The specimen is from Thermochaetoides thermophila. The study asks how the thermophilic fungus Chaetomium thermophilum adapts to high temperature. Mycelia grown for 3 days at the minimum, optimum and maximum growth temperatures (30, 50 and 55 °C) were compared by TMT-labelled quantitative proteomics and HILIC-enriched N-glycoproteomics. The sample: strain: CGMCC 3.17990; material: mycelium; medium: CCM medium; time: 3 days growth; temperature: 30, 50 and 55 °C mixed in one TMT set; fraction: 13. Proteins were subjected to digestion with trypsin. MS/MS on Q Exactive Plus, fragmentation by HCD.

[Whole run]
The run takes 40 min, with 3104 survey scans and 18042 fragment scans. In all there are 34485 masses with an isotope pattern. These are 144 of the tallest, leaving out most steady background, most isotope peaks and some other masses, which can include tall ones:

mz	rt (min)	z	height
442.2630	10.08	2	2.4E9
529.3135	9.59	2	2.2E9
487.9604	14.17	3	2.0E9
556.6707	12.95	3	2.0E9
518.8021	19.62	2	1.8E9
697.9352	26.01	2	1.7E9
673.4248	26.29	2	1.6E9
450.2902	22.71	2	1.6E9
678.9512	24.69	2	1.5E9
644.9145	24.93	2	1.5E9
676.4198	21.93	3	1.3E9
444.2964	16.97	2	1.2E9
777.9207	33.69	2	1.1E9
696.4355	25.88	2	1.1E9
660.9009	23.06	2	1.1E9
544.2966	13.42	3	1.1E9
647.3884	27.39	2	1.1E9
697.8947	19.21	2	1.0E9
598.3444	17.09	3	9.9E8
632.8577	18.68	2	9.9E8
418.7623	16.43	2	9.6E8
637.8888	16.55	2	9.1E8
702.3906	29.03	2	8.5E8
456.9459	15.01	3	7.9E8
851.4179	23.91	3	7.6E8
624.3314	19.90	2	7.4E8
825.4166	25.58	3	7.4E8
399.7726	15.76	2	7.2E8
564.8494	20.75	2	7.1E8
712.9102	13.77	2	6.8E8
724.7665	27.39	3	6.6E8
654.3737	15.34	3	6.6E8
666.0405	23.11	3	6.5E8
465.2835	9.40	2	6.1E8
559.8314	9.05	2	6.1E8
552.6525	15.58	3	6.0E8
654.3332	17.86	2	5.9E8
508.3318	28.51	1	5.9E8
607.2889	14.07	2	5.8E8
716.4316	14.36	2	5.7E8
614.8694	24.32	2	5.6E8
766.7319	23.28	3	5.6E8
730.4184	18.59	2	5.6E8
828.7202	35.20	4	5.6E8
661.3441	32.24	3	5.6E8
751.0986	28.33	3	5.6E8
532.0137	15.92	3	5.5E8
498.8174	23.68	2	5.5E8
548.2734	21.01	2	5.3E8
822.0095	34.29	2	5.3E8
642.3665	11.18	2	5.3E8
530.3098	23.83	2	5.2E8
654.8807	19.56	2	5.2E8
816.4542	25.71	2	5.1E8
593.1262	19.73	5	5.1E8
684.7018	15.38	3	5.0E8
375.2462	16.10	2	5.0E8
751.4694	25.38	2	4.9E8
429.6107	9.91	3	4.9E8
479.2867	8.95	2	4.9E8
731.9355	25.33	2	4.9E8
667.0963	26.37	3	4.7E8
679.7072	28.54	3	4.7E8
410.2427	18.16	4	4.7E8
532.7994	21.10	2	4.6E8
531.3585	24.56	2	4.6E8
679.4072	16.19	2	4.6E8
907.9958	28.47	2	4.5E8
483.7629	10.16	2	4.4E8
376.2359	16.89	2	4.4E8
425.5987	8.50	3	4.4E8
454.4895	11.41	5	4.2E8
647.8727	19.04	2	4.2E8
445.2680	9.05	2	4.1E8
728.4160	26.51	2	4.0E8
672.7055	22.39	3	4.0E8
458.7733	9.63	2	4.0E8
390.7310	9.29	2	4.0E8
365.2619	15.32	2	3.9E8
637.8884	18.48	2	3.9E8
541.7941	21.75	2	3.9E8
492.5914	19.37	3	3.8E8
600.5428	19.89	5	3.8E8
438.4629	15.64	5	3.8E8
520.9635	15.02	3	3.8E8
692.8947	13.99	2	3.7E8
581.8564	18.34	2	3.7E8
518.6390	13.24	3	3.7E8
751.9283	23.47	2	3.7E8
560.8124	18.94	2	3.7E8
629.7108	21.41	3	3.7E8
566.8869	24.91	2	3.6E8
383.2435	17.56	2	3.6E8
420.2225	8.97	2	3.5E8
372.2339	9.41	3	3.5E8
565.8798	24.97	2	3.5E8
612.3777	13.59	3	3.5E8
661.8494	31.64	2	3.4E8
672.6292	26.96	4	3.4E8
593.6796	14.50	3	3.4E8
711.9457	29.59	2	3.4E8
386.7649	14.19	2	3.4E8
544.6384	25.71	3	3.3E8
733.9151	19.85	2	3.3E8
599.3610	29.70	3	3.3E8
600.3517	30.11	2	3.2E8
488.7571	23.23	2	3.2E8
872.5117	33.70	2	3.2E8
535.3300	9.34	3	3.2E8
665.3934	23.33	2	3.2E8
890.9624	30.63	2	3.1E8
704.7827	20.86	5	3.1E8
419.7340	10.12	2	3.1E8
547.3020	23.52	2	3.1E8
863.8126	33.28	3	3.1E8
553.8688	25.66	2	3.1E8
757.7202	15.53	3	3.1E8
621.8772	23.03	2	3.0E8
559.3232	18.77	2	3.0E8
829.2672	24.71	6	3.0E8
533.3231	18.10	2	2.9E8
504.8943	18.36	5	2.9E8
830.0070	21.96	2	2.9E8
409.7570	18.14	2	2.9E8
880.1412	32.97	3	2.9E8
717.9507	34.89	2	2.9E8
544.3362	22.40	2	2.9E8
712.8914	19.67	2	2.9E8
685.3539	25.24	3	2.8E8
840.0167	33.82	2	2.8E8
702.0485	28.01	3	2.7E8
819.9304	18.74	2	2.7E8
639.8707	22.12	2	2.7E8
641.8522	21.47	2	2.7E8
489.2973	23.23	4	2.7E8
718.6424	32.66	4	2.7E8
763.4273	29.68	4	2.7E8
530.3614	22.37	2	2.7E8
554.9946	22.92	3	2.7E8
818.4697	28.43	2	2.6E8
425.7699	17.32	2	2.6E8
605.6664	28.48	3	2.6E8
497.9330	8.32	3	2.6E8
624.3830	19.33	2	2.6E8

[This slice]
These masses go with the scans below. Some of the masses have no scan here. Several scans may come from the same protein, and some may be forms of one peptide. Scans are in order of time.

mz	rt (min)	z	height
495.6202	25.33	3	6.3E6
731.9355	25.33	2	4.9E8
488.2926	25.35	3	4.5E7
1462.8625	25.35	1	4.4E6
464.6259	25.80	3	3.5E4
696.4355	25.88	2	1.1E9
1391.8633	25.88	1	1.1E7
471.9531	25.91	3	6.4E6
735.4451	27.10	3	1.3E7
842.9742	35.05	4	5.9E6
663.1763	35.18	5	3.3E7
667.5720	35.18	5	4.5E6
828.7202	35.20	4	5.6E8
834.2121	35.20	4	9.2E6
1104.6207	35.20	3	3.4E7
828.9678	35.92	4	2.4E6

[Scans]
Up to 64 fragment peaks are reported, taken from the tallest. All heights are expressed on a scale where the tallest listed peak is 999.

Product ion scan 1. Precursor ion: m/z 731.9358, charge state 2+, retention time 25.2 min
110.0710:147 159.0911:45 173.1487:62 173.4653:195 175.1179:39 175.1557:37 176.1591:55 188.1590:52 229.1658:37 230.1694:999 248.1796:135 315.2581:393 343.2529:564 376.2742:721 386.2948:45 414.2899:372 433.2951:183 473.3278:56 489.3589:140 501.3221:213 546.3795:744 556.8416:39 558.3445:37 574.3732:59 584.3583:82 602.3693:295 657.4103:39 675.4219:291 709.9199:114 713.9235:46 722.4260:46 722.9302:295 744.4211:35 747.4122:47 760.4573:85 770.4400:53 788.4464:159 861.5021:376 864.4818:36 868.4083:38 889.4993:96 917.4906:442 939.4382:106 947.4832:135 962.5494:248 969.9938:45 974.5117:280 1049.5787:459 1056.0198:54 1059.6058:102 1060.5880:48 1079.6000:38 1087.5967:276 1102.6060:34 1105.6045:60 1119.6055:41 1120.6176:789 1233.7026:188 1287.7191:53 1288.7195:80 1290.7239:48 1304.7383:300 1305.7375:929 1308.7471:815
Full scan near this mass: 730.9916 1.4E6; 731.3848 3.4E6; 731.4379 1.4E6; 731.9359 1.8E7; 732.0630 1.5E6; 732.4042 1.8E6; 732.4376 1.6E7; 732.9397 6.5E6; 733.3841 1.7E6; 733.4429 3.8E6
Matches:
- [+229.1629]-IASTWEGIK[+229.1629] | confident
Source protein: Transaldolase (CTHT_0013420, G0S1F6, Chaetomium thermophilum)
Labelled peaks: 230.1694: intact tag; 1120.6176: y8; 546.3795: y3; 376.2742: y1; 343.2529: b1; 1049.5787: y7; 917.4906: b6; 315.2581: a1; 861.5021: y5; 414.2899: b2; 602.3693: b4; 722.9302: precursor-H2O++; 675.4219: y4; 974.5117: b7; 1087.5967: b8; 962.5494: y6; 501.3221: b3; 788.4464: b5; 489.3589: y2; 1059.6058: a8; 889.4993: a6; 760.4573: a5; 584.3583: b4-H2O; 574.3732: a4; 473.3278: a3; 770.4400: b5-H2O; 159.0911: imm(W); 386.2948: a2; 657.4103: y4-H2O; 1102.6060: y8-H2O

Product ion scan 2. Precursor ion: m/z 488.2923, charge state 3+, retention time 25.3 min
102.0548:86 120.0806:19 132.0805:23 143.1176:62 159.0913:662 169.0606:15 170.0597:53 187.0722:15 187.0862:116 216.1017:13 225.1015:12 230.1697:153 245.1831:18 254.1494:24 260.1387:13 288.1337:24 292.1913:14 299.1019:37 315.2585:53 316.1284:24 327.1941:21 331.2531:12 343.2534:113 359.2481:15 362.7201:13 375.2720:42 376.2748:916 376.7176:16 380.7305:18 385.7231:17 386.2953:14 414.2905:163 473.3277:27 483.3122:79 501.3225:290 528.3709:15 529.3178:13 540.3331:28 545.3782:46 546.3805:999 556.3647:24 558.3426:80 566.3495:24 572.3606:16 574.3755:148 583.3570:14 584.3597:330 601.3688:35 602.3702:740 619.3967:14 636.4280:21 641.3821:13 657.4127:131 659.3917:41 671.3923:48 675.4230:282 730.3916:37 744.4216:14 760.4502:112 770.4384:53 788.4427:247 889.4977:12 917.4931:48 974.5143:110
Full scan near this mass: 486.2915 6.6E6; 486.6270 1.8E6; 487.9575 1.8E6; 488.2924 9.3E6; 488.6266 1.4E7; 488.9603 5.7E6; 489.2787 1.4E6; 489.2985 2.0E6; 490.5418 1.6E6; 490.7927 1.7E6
Same neutral mass as scan 1, at another charge and at about the same time. Shared peaks include that scan's b3, b4, b5, b6, b7, y1, y3 and y4.
Matches:
- [+229.1629]-IASTWEGIK[+229.1629] | confident
Source protein: Transaldolase (CTHT_0013420, G0S1F6, Chaetomium thermophilum)
Labelled peaks: 546.3805: y3; 376.2748: y1; 602.3702: b4; 159.0913: imm(W); 584.3597: b4-H2O; 501.3225: b3; 675.4230: y4; 788.4427: b5; 414.2905: b2; 230.1697: intact tag; 574.3755: a4; 657.4127: y4-H2O; 343.2534: b1; 760.4502: a5; 974.5143: b7; 102.0548: imm(E); 483.3122: b3-H2O; 770.4384: b5-H2O; 315.2585: a1; 917.4931: b6; 473.3277: a3; 316.1284: internal WE; 288.1337: internal TW; 245.1831: y2++; 187.0722: internal EG; 359.2481: y1-NH3; 528.3709: y3-H2O; 169.0606: internal EG-H2O; 386.2953: a2; 260.1387: internal TW-CO; 889.4977: a6

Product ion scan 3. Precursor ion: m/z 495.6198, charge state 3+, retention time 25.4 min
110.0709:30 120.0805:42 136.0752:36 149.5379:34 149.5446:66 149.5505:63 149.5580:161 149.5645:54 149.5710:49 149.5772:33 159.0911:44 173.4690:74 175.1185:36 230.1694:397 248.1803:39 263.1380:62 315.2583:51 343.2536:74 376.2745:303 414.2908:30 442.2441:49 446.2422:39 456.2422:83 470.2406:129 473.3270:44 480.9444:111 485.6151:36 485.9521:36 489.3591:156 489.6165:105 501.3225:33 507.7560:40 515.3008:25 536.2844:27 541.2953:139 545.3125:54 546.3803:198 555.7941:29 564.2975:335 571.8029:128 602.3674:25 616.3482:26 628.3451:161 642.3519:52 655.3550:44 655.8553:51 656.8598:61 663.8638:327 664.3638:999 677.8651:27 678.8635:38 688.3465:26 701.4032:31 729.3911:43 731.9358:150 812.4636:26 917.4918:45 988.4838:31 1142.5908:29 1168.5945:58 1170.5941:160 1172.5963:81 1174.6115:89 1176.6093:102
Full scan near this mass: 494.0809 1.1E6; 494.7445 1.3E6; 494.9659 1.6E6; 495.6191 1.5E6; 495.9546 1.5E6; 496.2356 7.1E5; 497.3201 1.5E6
Against scan 1, this peptide measures about 21.98 Da heavier. Recurring here: that scan's b1, b2, b3, b4, y1, y2 and y3. Shifted by that mass: scan 1's y8 to 1142.5908.
Matches:
- [+229.1629]-IASTWEGIK[+229.1629] plus a sodium ion in place of a proton (+21.982 Da), site not determined | probable
Source protein: Transaldolase (CTHT_0013420, G0S1F6, Chaetomium thermophilum)
Labelled peaks: 230.1694: intact tag; 376.2745: y1; 546.3803: y3; 489.3591: y2; 571.8029: y8++; 489.6165: precursor-H2O+++; 343.2536: b1; 315.2583: a1; 442.2441: y5++; 473.3270: a3; 159.0911: imm(W); 501.3225: b3; 414.2908: b2; 1142.5908: y8; 536.2844: y7++; 602.3674: b4

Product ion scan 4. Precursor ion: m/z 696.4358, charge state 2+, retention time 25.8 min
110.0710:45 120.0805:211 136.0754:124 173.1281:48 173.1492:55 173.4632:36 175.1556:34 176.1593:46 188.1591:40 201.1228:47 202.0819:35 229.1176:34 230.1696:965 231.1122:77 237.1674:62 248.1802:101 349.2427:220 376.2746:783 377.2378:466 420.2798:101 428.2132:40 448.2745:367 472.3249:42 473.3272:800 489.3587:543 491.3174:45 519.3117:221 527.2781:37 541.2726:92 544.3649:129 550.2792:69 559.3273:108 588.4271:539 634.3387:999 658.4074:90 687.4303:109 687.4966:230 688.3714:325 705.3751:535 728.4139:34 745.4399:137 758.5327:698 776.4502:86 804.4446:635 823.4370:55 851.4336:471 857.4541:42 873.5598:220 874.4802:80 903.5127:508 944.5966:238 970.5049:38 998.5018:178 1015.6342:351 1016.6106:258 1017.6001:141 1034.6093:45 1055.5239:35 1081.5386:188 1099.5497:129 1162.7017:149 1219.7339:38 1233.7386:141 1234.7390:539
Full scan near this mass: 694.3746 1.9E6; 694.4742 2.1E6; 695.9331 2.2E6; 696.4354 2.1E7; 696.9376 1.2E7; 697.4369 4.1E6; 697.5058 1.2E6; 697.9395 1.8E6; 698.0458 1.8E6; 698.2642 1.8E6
Matches:
- [+229.1629]-FAADAVVLK[+229.1629] | confident
Source protein: Transaldolase (CTHT_0013420, G0S1F6, Chaetomium thermophilum)
Labelled peaks: 634.3387: b4; 230.1696: intact tag; 376.2746: y1; 758.5327: y5; 804.4446: b6; 489.3587: y2; 588.4271: y3; 705.3751: b5; 903.5127: b7; 377.2378: b1; 448.2745: b2; 1015.6342: y8; 944.5966: y7; 687.4966: y4; 519.3117: b3; 349.2427: a1; 873.5598: y6; 120.0805: imm(F); 687.4303: precursor-H2O++; 420.2798: a2; 776.4502: a6; 491.3174: a3

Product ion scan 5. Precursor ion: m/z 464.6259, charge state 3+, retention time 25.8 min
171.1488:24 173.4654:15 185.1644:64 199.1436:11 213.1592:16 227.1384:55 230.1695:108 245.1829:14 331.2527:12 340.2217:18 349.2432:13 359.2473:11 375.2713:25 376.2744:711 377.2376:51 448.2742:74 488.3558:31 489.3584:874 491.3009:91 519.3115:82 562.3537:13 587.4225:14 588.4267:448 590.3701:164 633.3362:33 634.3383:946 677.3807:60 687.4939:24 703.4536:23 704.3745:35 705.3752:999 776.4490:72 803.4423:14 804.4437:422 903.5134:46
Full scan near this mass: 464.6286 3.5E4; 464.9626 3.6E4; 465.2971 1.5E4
Same neutral mass as scan 4, in a different charge state and at about the same time. Shared peaks include that scan's b4, b5, b6, b7, y1, y2, y3 and y4.
Matches:
- [+229.1629]-FAADAVVLK[+229.1629] | confident
Source protein: Transaldolase (CTHT_0013420, G0S1F6, Chaetomium thermophilum)
Labelled peaks: 705.3752: b5; 634.3383: b4; 489.3584: y2; 376.2744: y1; 588.4267: y3; 804.4437: b6; 230.1695: intact tag; 519.3115: b3; 448.2742: b2; 776.4490: a6; 185.1644: internal VL-CO; 677.3807: a5; 377.2376: b1; 903.5134: b7; 171.1488: internal VV-CO; 687.4939: y4; 213.1592: internal VL; 245.1829: y2++; 349.2432: a1; 199.1436: internal VV; 359.2473: y1-NH3

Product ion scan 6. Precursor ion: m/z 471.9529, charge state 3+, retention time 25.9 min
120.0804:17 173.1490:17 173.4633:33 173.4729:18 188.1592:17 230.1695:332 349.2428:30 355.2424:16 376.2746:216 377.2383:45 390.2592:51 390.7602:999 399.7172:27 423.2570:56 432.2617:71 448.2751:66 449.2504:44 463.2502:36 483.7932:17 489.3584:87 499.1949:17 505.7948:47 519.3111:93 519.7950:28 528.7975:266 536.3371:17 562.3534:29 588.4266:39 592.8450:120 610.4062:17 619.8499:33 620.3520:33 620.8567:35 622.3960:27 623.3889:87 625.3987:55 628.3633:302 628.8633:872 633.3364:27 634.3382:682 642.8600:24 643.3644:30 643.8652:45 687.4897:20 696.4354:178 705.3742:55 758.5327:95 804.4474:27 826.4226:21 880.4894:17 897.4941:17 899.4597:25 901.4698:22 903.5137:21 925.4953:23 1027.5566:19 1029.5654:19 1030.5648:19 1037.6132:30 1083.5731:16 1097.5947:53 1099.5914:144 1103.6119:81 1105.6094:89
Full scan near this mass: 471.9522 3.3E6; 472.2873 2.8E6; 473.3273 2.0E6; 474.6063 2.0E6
Matches: no confident match

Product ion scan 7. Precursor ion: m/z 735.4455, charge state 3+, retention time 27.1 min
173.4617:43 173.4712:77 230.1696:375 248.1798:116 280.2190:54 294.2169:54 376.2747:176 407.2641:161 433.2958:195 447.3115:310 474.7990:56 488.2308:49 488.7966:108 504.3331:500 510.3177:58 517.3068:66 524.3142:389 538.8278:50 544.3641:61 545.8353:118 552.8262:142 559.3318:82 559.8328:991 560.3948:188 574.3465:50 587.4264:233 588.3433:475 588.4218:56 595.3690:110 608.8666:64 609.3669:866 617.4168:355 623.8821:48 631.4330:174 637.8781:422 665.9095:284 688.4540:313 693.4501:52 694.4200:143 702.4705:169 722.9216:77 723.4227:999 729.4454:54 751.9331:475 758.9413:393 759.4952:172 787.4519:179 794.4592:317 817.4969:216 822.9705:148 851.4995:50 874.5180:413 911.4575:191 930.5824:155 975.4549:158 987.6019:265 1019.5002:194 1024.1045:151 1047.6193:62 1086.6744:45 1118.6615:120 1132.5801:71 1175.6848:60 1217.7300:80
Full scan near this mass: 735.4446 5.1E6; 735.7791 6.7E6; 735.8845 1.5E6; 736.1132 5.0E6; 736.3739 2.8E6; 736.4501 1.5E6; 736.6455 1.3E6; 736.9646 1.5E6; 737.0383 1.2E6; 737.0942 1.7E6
Matches:
- [+229.1629]-K[+229.1629]PEYAAVLD[+57.0215]AAIAK[+229.1629] | likely
Source protein: Transaldolase (CTHT_0013420, G0S1F6, Chaetomium thermophilum), if the peptide is right
Labelled peaks: 559.8328: b6++; 609.3669: b7++; 751.9331: b9++; 874.5180: y6; 524.3142: b5++; 230.1696: intact tag; 447.3115: y2; 665.9095: b8++; 987.6019: y7; 587.4264: b1; 560.3948: y3; 787.4519: b10++; 376.2747: y1; 631.4330: y4; 702.4705: y5; 407.2641: b3++; 822.9705: b11++; 1118.6615: b6; 488.7966: b4++; 1217.7300: b7; 1047.6193: b5; 729.4454: precursor-H2O+++; 294.2169: b1++; 1086.6744: y8

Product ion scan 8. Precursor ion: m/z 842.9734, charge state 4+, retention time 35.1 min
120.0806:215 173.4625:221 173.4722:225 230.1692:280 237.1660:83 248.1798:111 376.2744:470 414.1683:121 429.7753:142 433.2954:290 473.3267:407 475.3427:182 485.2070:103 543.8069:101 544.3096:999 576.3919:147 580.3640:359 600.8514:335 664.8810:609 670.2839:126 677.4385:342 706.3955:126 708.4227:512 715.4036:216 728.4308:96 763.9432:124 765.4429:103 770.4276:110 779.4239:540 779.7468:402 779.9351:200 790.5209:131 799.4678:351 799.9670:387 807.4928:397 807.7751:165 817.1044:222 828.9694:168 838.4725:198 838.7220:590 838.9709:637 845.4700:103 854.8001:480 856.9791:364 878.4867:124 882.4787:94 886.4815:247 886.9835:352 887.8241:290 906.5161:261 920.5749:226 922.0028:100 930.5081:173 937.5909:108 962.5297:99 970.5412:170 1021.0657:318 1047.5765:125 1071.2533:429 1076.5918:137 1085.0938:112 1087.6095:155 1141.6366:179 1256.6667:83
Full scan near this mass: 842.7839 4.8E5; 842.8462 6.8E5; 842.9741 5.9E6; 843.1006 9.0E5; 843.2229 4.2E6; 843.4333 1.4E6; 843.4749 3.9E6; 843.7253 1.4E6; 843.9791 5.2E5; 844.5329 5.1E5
Matches:
- [+229.1629]-AK[+229.1629]AEGGDIQTQVDAALDH[+57.0215]LLVQFGK[+229.1629] | possible
- [+229.1629]-AK[+229.1629]AEGGDIQTQVDAALD[+57.0215]HLLVQFGK[+229.1629] | unlikely
The peaks do not settle the modification site.
Source protein: Transaldolase (CTHT_0013420, G0S1F6, Chaetomium thermophilum), if the peptide is right
Labelled peaks, taking the likeliest candidate: 544.3096: b7++; 838.9709: precursor-NH3++++ isotope; 664.8810: b9++; 838.7220: precursor-NH3++++; 708.4227: y4; 854.8001: b20+++; 376.2744: y1; 807.4928: y5; 799.9670: y12++ isotope; 856.9791: y13++; 580.3640: y3; 886.9835: b13++ isotope; 799.4678: y12++; 600.8514: b8++; 1021.0657: y16++; 433.2954: y2; 887.8241: b21+++; 230.1692: intact tag; 906.5161: y14++; 886.4815: b13++; 920.5749: y6; 817.1044: b19+++; 715.4036: b10++; 120.0806: imm(F); 838.4725: precursor-H2O++++; 1141.6366: y18++; 930.5081: b22+++; 970.5412: y15++; 828.9694: b12++; 1087.6095: b7; 429.7753: b4++; 706.3955: b10-H2O++; 763.9432: y11++; 1085.0938: y17++; 770.4276: b11-H2O++; 922.0028: b14++; 728.4308: y10++

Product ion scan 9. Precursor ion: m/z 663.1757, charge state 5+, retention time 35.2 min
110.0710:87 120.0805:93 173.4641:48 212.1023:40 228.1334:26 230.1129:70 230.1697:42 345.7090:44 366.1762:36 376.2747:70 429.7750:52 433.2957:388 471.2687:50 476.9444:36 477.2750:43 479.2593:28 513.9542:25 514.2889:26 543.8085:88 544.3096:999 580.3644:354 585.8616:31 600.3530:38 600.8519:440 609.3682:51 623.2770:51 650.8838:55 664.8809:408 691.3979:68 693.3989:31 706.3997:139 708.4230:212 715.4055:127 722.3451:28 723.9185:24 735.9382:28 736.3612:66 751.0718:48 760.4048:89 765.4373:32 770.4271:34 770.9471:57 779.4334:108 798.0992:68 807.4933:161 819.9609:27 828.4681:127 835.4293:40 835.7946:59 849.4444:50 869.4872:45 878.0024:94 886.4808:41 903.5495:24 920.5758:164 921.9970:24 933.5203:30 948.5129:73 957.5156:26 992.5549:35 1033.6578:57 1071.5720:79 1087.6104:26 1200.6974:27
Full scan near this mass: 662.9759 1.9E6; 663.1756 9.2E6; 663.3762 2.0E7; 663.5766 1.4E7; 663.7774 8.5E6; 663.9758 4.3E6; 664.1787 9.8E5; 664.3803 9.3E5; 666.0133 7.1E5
Matches:
- [+229.1629]-AK[+229.1629]AEGGDIQTQVDAALDHLLVQFGK[+229.1629] | confident
Source protein: Transaldolase (CTHT_0013420, G0S1F6, Chaetomium thermophilum)
Labelled peaks: 544.3096: b7++; 600.8519: b8++; 664.8809: b9++; 433.2957: y2; 580.3644: y3; 708.4230: y4; 920.5758: y6; 807.4933: y5; 706.3997: b10-H2O++; 828.4681: y13++; 715.4055: b10++; 779.4334: b11++; 878.0024: y14++; 120.0805: imm(F); 760.4048: b18+++; 110.0710: imm(H); 1071.5720: b17++; 948.5129: b15-H2O++; 376.2747: y1; 230.1129: internal QT; 691.3979: y4-NH3; 798.0992: b19+++; 835.7946: b20+++; 770.9471: y12++; 1033.6578: y7; 429.7750: b4++; 869.4872: y14-NH3++; 230.1697: intact tag; 886.4808: b13++; 212.1023: internal QT-H2O; 366.1762: internal LDH; 992.5549: y16++; 770.4271: b11-H2O++; 585.8616: y8++; 933.5203: y15-NH3++; 479.2593: internal LDHL; 819.9609: b12-H2O++; 1200.6974: b8; 957.5156: b15++; 228.1334: internal QV; 1087.6104: b7; 921.9970: b14++; 903.5495: y6-NH3

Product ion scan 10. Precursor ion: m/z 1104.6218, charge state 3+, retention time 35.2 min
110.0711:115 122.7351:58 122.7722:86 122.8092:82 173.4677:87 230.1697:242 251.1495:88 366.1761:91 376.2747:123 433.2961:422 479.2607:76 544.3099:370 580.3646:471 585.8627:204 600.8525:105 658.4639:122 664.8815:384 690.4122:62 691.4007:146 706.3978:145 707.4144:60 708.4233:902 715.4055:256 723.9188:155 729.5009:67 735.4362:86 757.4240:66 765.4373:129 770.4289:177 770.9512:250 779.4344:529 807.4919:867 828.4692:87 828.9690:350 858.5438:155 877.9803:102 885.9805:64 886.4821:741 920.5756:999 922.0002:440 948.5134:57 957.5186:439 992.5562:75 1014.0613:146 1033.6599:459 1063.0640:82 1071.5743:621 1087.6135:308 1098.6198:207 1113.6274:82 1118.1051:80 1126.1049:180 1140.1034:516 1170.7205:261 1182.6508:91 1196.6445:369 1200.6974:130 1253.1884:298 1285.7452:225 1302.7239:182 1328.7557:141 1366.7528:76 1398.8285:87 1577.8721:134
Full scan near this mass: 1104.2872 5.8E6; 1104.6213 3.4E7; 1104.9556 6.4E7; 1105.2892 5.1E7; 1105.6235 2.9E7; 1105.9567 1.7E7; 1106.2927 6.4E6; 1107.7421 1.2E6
The same neutral mass as scan 9, in a different charge state and at about the same time. Shared peaks include that scan's y4, y5, y6, y7, y8++, y12++, y13++ and y16++.
Matches:
- [+229.1629]-AK[+229.1629]AEGGDIQTQVDAALDHLLVQFGK[+229.1629] | confident
Source protein: Transaldolase (CTHT_0013420, G0S1F6, Chaetomium thermophilum)
Labelled peaks: 920.5756: y6; 708.4233: y4; 807.4919: y5; 886.4821: b13++; 1071.5743: b17++; 779.4344: b11++; 1140.1034: b18++; 580.3646: y3; 1033.6599: y7; 922.0002: b14++; 957.5186: b15++; 433.2961: y2; 664.8815: b9++; 544.3099: b7++; 1196.6445: b19++; 828.9690: b12++; 1087.6135: b7; 1253.1884: b20++; 1170.7205: y8; 715.4055: b10++; 770.9512: y12++; 230.1697: intact tag; 1285.7452: y9; 1098.6198: precursor-H2O+++; 585.8627: y8++; 1302.7239: b21++; 770.4289: b11-H2O++; 858.5438: b4; 691.4007: y4-NH3; 1014.0613: b16++; 706.3978: b10-H2O++; 1328.7557: b9; 1200.6974: b8; 376.2747: y1; 658.4639: b2; 110.0711: imm(H); 600.8525: b8++; 366.1761: internal LDH; 251.1495: internal HL; 828.4692: y13++; 1398.8285: y10; 735.4362: y11++; 1063.0640: b17-NH3++; 1366.7528: b22++; 479.2607: internal LDHL; 992.5562: y16++; 729.5009: b3; 690.4122: y4-H2O; 948.5134: b15-H2O++

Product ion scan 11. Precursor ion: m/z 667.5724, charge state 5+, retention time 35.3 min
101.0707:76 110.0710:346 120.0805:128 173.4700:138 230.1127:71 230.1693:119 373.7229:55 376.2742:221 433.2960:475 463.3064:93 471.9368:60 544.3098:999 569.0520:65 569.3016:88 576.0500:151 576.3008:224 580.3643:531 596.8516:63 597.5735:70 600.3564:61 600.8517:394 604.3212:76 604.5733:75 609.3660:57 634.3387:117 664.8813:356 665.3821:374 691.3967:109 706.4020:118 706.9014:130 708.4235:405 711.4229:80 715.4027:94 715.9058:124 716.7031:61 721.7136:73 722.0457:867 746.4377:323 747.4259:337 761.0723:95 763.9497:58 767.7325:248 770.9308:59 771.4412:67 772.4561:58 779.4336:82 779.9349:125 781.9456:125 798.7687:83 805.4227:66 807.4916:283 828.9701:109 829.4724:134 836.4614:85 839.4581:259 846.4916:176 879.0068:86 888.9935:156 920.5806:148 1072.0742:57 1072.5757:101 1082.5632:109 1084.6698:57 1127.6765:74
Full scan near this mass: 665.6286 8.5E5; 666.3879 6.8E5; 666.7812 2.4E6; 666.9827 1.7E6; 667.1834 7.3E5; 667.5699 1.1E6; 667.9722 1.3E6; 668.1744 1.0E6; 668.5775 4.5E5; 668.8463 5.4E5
Relative to scan 10, this peptide measures about 21.98 Da heavier. The peaks in common include scan 10's b11++, b12++, y1, y2, y3, y4, y5 and y6. Shifted by that mass, divided by the ion's charge: that scan's b17++ to 1082.5632, y12++ to 781.9456, y13++ to 839.4581.
Matches:
- [+229.1629]-AK[+229.1629]AEGGDIQTQVDAALDHLLVQFGK[+229.1629] + a sodium ion in place of a proton (+21.982 Da) (site open) | probable
Source protein: Transaldolase (CTHT_0013420, G0S1F6, Chaetomium thermophilum)
Labelled peaks: 544.3098: b7++; 580.3643: y3; 433.2960: y2; 708.4235: y4; 600.8517: b8++; 665.3821: b9++ isotope; 664.8813: b9++; 110.0710: imm(H); 807.4916: y5; 839.4581: y13++; 767.7325: b18+++; 376.2742: y1; 888.9935: y14++; 920.5806: y6; 829.4724: b12++ isotope; 706.9014: b10-H2O++ isotope; 120.0805: imm(F); 781.9456: y12++; 779.9349: b11++ isotope; 715.9058: b10++ isotope; 230.1693: intact tag; 706.4020: b10-H2O++; 828.9701: b12++; 1082.5632: b17++; 691.3967: y4-NH3; 715.4027: b10++; 779.4336: b11++; 101.0707: imm(Q); 230.1127: internal QT; 805.4227: b19+++

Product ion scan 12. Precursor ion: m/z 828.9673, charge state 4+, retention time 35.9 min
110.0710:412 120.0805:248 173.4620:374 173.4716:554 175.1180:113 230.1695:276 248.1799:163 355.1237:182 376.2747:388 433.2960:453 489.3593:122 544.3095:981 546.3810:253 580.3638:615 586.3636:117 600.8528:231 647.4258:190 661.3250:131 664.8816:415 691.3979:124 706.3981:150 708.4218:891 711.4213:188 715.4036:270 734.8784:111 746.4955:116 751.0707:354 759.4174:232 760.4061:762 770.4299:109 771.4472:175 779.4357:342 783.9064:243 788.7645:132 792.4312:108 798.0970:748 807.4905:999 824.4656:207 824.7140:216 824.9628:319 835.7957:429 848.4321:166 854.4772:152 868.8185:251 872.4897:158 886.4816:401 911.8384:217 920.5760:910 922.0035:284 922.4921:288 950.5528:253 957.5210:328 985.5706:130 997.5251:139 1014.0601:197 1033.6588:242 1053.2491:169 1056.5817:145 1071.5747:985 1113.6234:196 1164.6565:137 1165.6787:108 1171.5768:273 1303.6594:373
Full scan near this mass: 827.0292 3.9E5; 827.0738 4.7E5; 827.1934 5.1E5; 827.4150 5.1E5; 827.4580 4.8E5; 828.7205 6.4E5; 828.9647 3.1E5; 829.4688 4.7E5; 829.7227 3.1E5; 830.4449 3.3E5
Matches:
- [+229.1629]-AK[+229.1629]AEGGDIQTQVDAALDHLLVQFGK[+229.1629] at M+1 | confident
Source protein: Transaldolase (CTHT_0013420, G0S1F6, Chaetomium thermophilum)
Labelled peaks: 807.4905: y5; 1071.5747: b17++; 544.3095: b7++; 920.5760: y6; 708.4218: y4; 760.4061: b18+++; 798.0970: b19+++; 580.3638: y3; 433.2960: y2; 835.7957: b20+++; 664.8816: b9++; 110.0710: imm(H); 886.4816: b13++; 376.2747: y1; 779.4357: b11++; 957.5210: b15++; 824.9628: precursor-NH3++++ 2nd isotope; 922.0035: b14++; 230.1695: intact tag; 715.4036: b10++; 868.8185: b21+++; 120.0805: imm(F); 1033.6588: y7; 600.8528: b8++; 824.7140: precursor-NH3++++ isotope; 824.4656: precursor-NH3++++; 1014.0601: b16++; 706.3981: b10-H2O++; 1056.5817: y17++; 691.3979: y4-NH3; 770.4299: b11-H2O++

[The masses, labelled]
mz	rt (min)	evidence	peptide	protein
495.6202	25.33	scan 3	[+229.1629]-IASTWEGIK[+229.1629] + a sodium ion in place of a proton (+21.982 Da) (site open)	Transaldolase (G0S1F6)
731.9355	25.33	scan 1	[+229.1629]-IASTWEGIK[+229.1629]	Transaldolase (G0S1F6)
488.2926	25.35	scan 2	[+229.1629]-IASTWEGIK[+229.1629]	Transaldolase (G0S1F6)
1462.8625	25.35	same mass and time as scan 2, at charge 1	[+229.1629]-IASTWEGIK[+229.1629]	Transaldolase (G0S1F6)
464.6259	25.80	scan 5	[+229.1629]-FAADAVVLK[+229.1629]	Transaldolase (G0S1F6)
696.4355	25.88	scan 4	[+229.1629]-FAADAVVLK[+229.1629]	Transaldolase (G0S1F6)
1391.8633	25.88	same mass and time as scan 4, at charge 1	[+229.1629]-FAADAVVLK[+229.1629]	Transaldolase (G0S1F6)
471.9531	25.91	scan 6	unassigned	-
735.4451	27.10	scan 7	[+229.1629]-K[+229.1629]PEYAAVLD[+57.0215]AAIAK[+229.1629] (uncertain)	Transaldolase (G0S1F6), if the peptide is right
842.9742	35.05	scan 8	[+229.1629]-AK[+229.1629]AEGGDIQTQVDAALDH[+57.0215]LLVQFGK[+229.1629] (uncertain)	Transaldolase (G0S1F6), if the peptide is right
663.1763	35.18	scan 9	[+229.1629]-AK[+229.1629]AEGGDIQTQVDAALDHLLVQFGK[+229.1629]	Transaldolase (G0S1F6)
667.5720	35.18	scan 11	[+229.1629]-AK[+229.1629]AEGGDIQTQVDAALDHLLVQFGK[+229.1629] and a sodium ion in place of a proton (+21.982 Da), position not fixed by the fragments	Transaldolase (G0S1F6)
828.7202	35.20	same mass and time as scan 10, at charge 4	[+229.1629]-AK[+229.1629]AEGGDIQTQVDAALDHLLVQFGK[+229.1629]	Transaldolase (G0S1F6)
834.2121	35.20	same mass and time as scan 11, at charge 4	[+229.1629]-AK[+229.1629]AEGGDIQTQVDAALDHLLVQFGK[+229.1629] + a sodium ion in place of a proton (+21.982 Da) (site open)	Transaldolase (G0S1F6)
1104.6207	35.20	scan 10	[+229.1629]-AK[+229.1629]AEGGDIQTQVDAALDHLLVQFGK[+229.1629]	Transaldolase (G0S1F6)
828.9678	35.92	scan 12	[+229.1629]-AK[+229.1629]AEGGDIQTQVDAALDHLLVQFGK[+229.1629] at M+1	Transaldolase (G0S1F6)

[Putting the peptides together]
- Scans 1, 2, 3, 4, 5, 9, 10, 11 and 12: 3 peptides of Transaldolase (CTHT_0013420, G0S1F6, Chaetomium thermophilum). These scans cover residues 60-84, 130-138 and 303-311 of its 321 residues. Scans 7 and 8 may belong here too.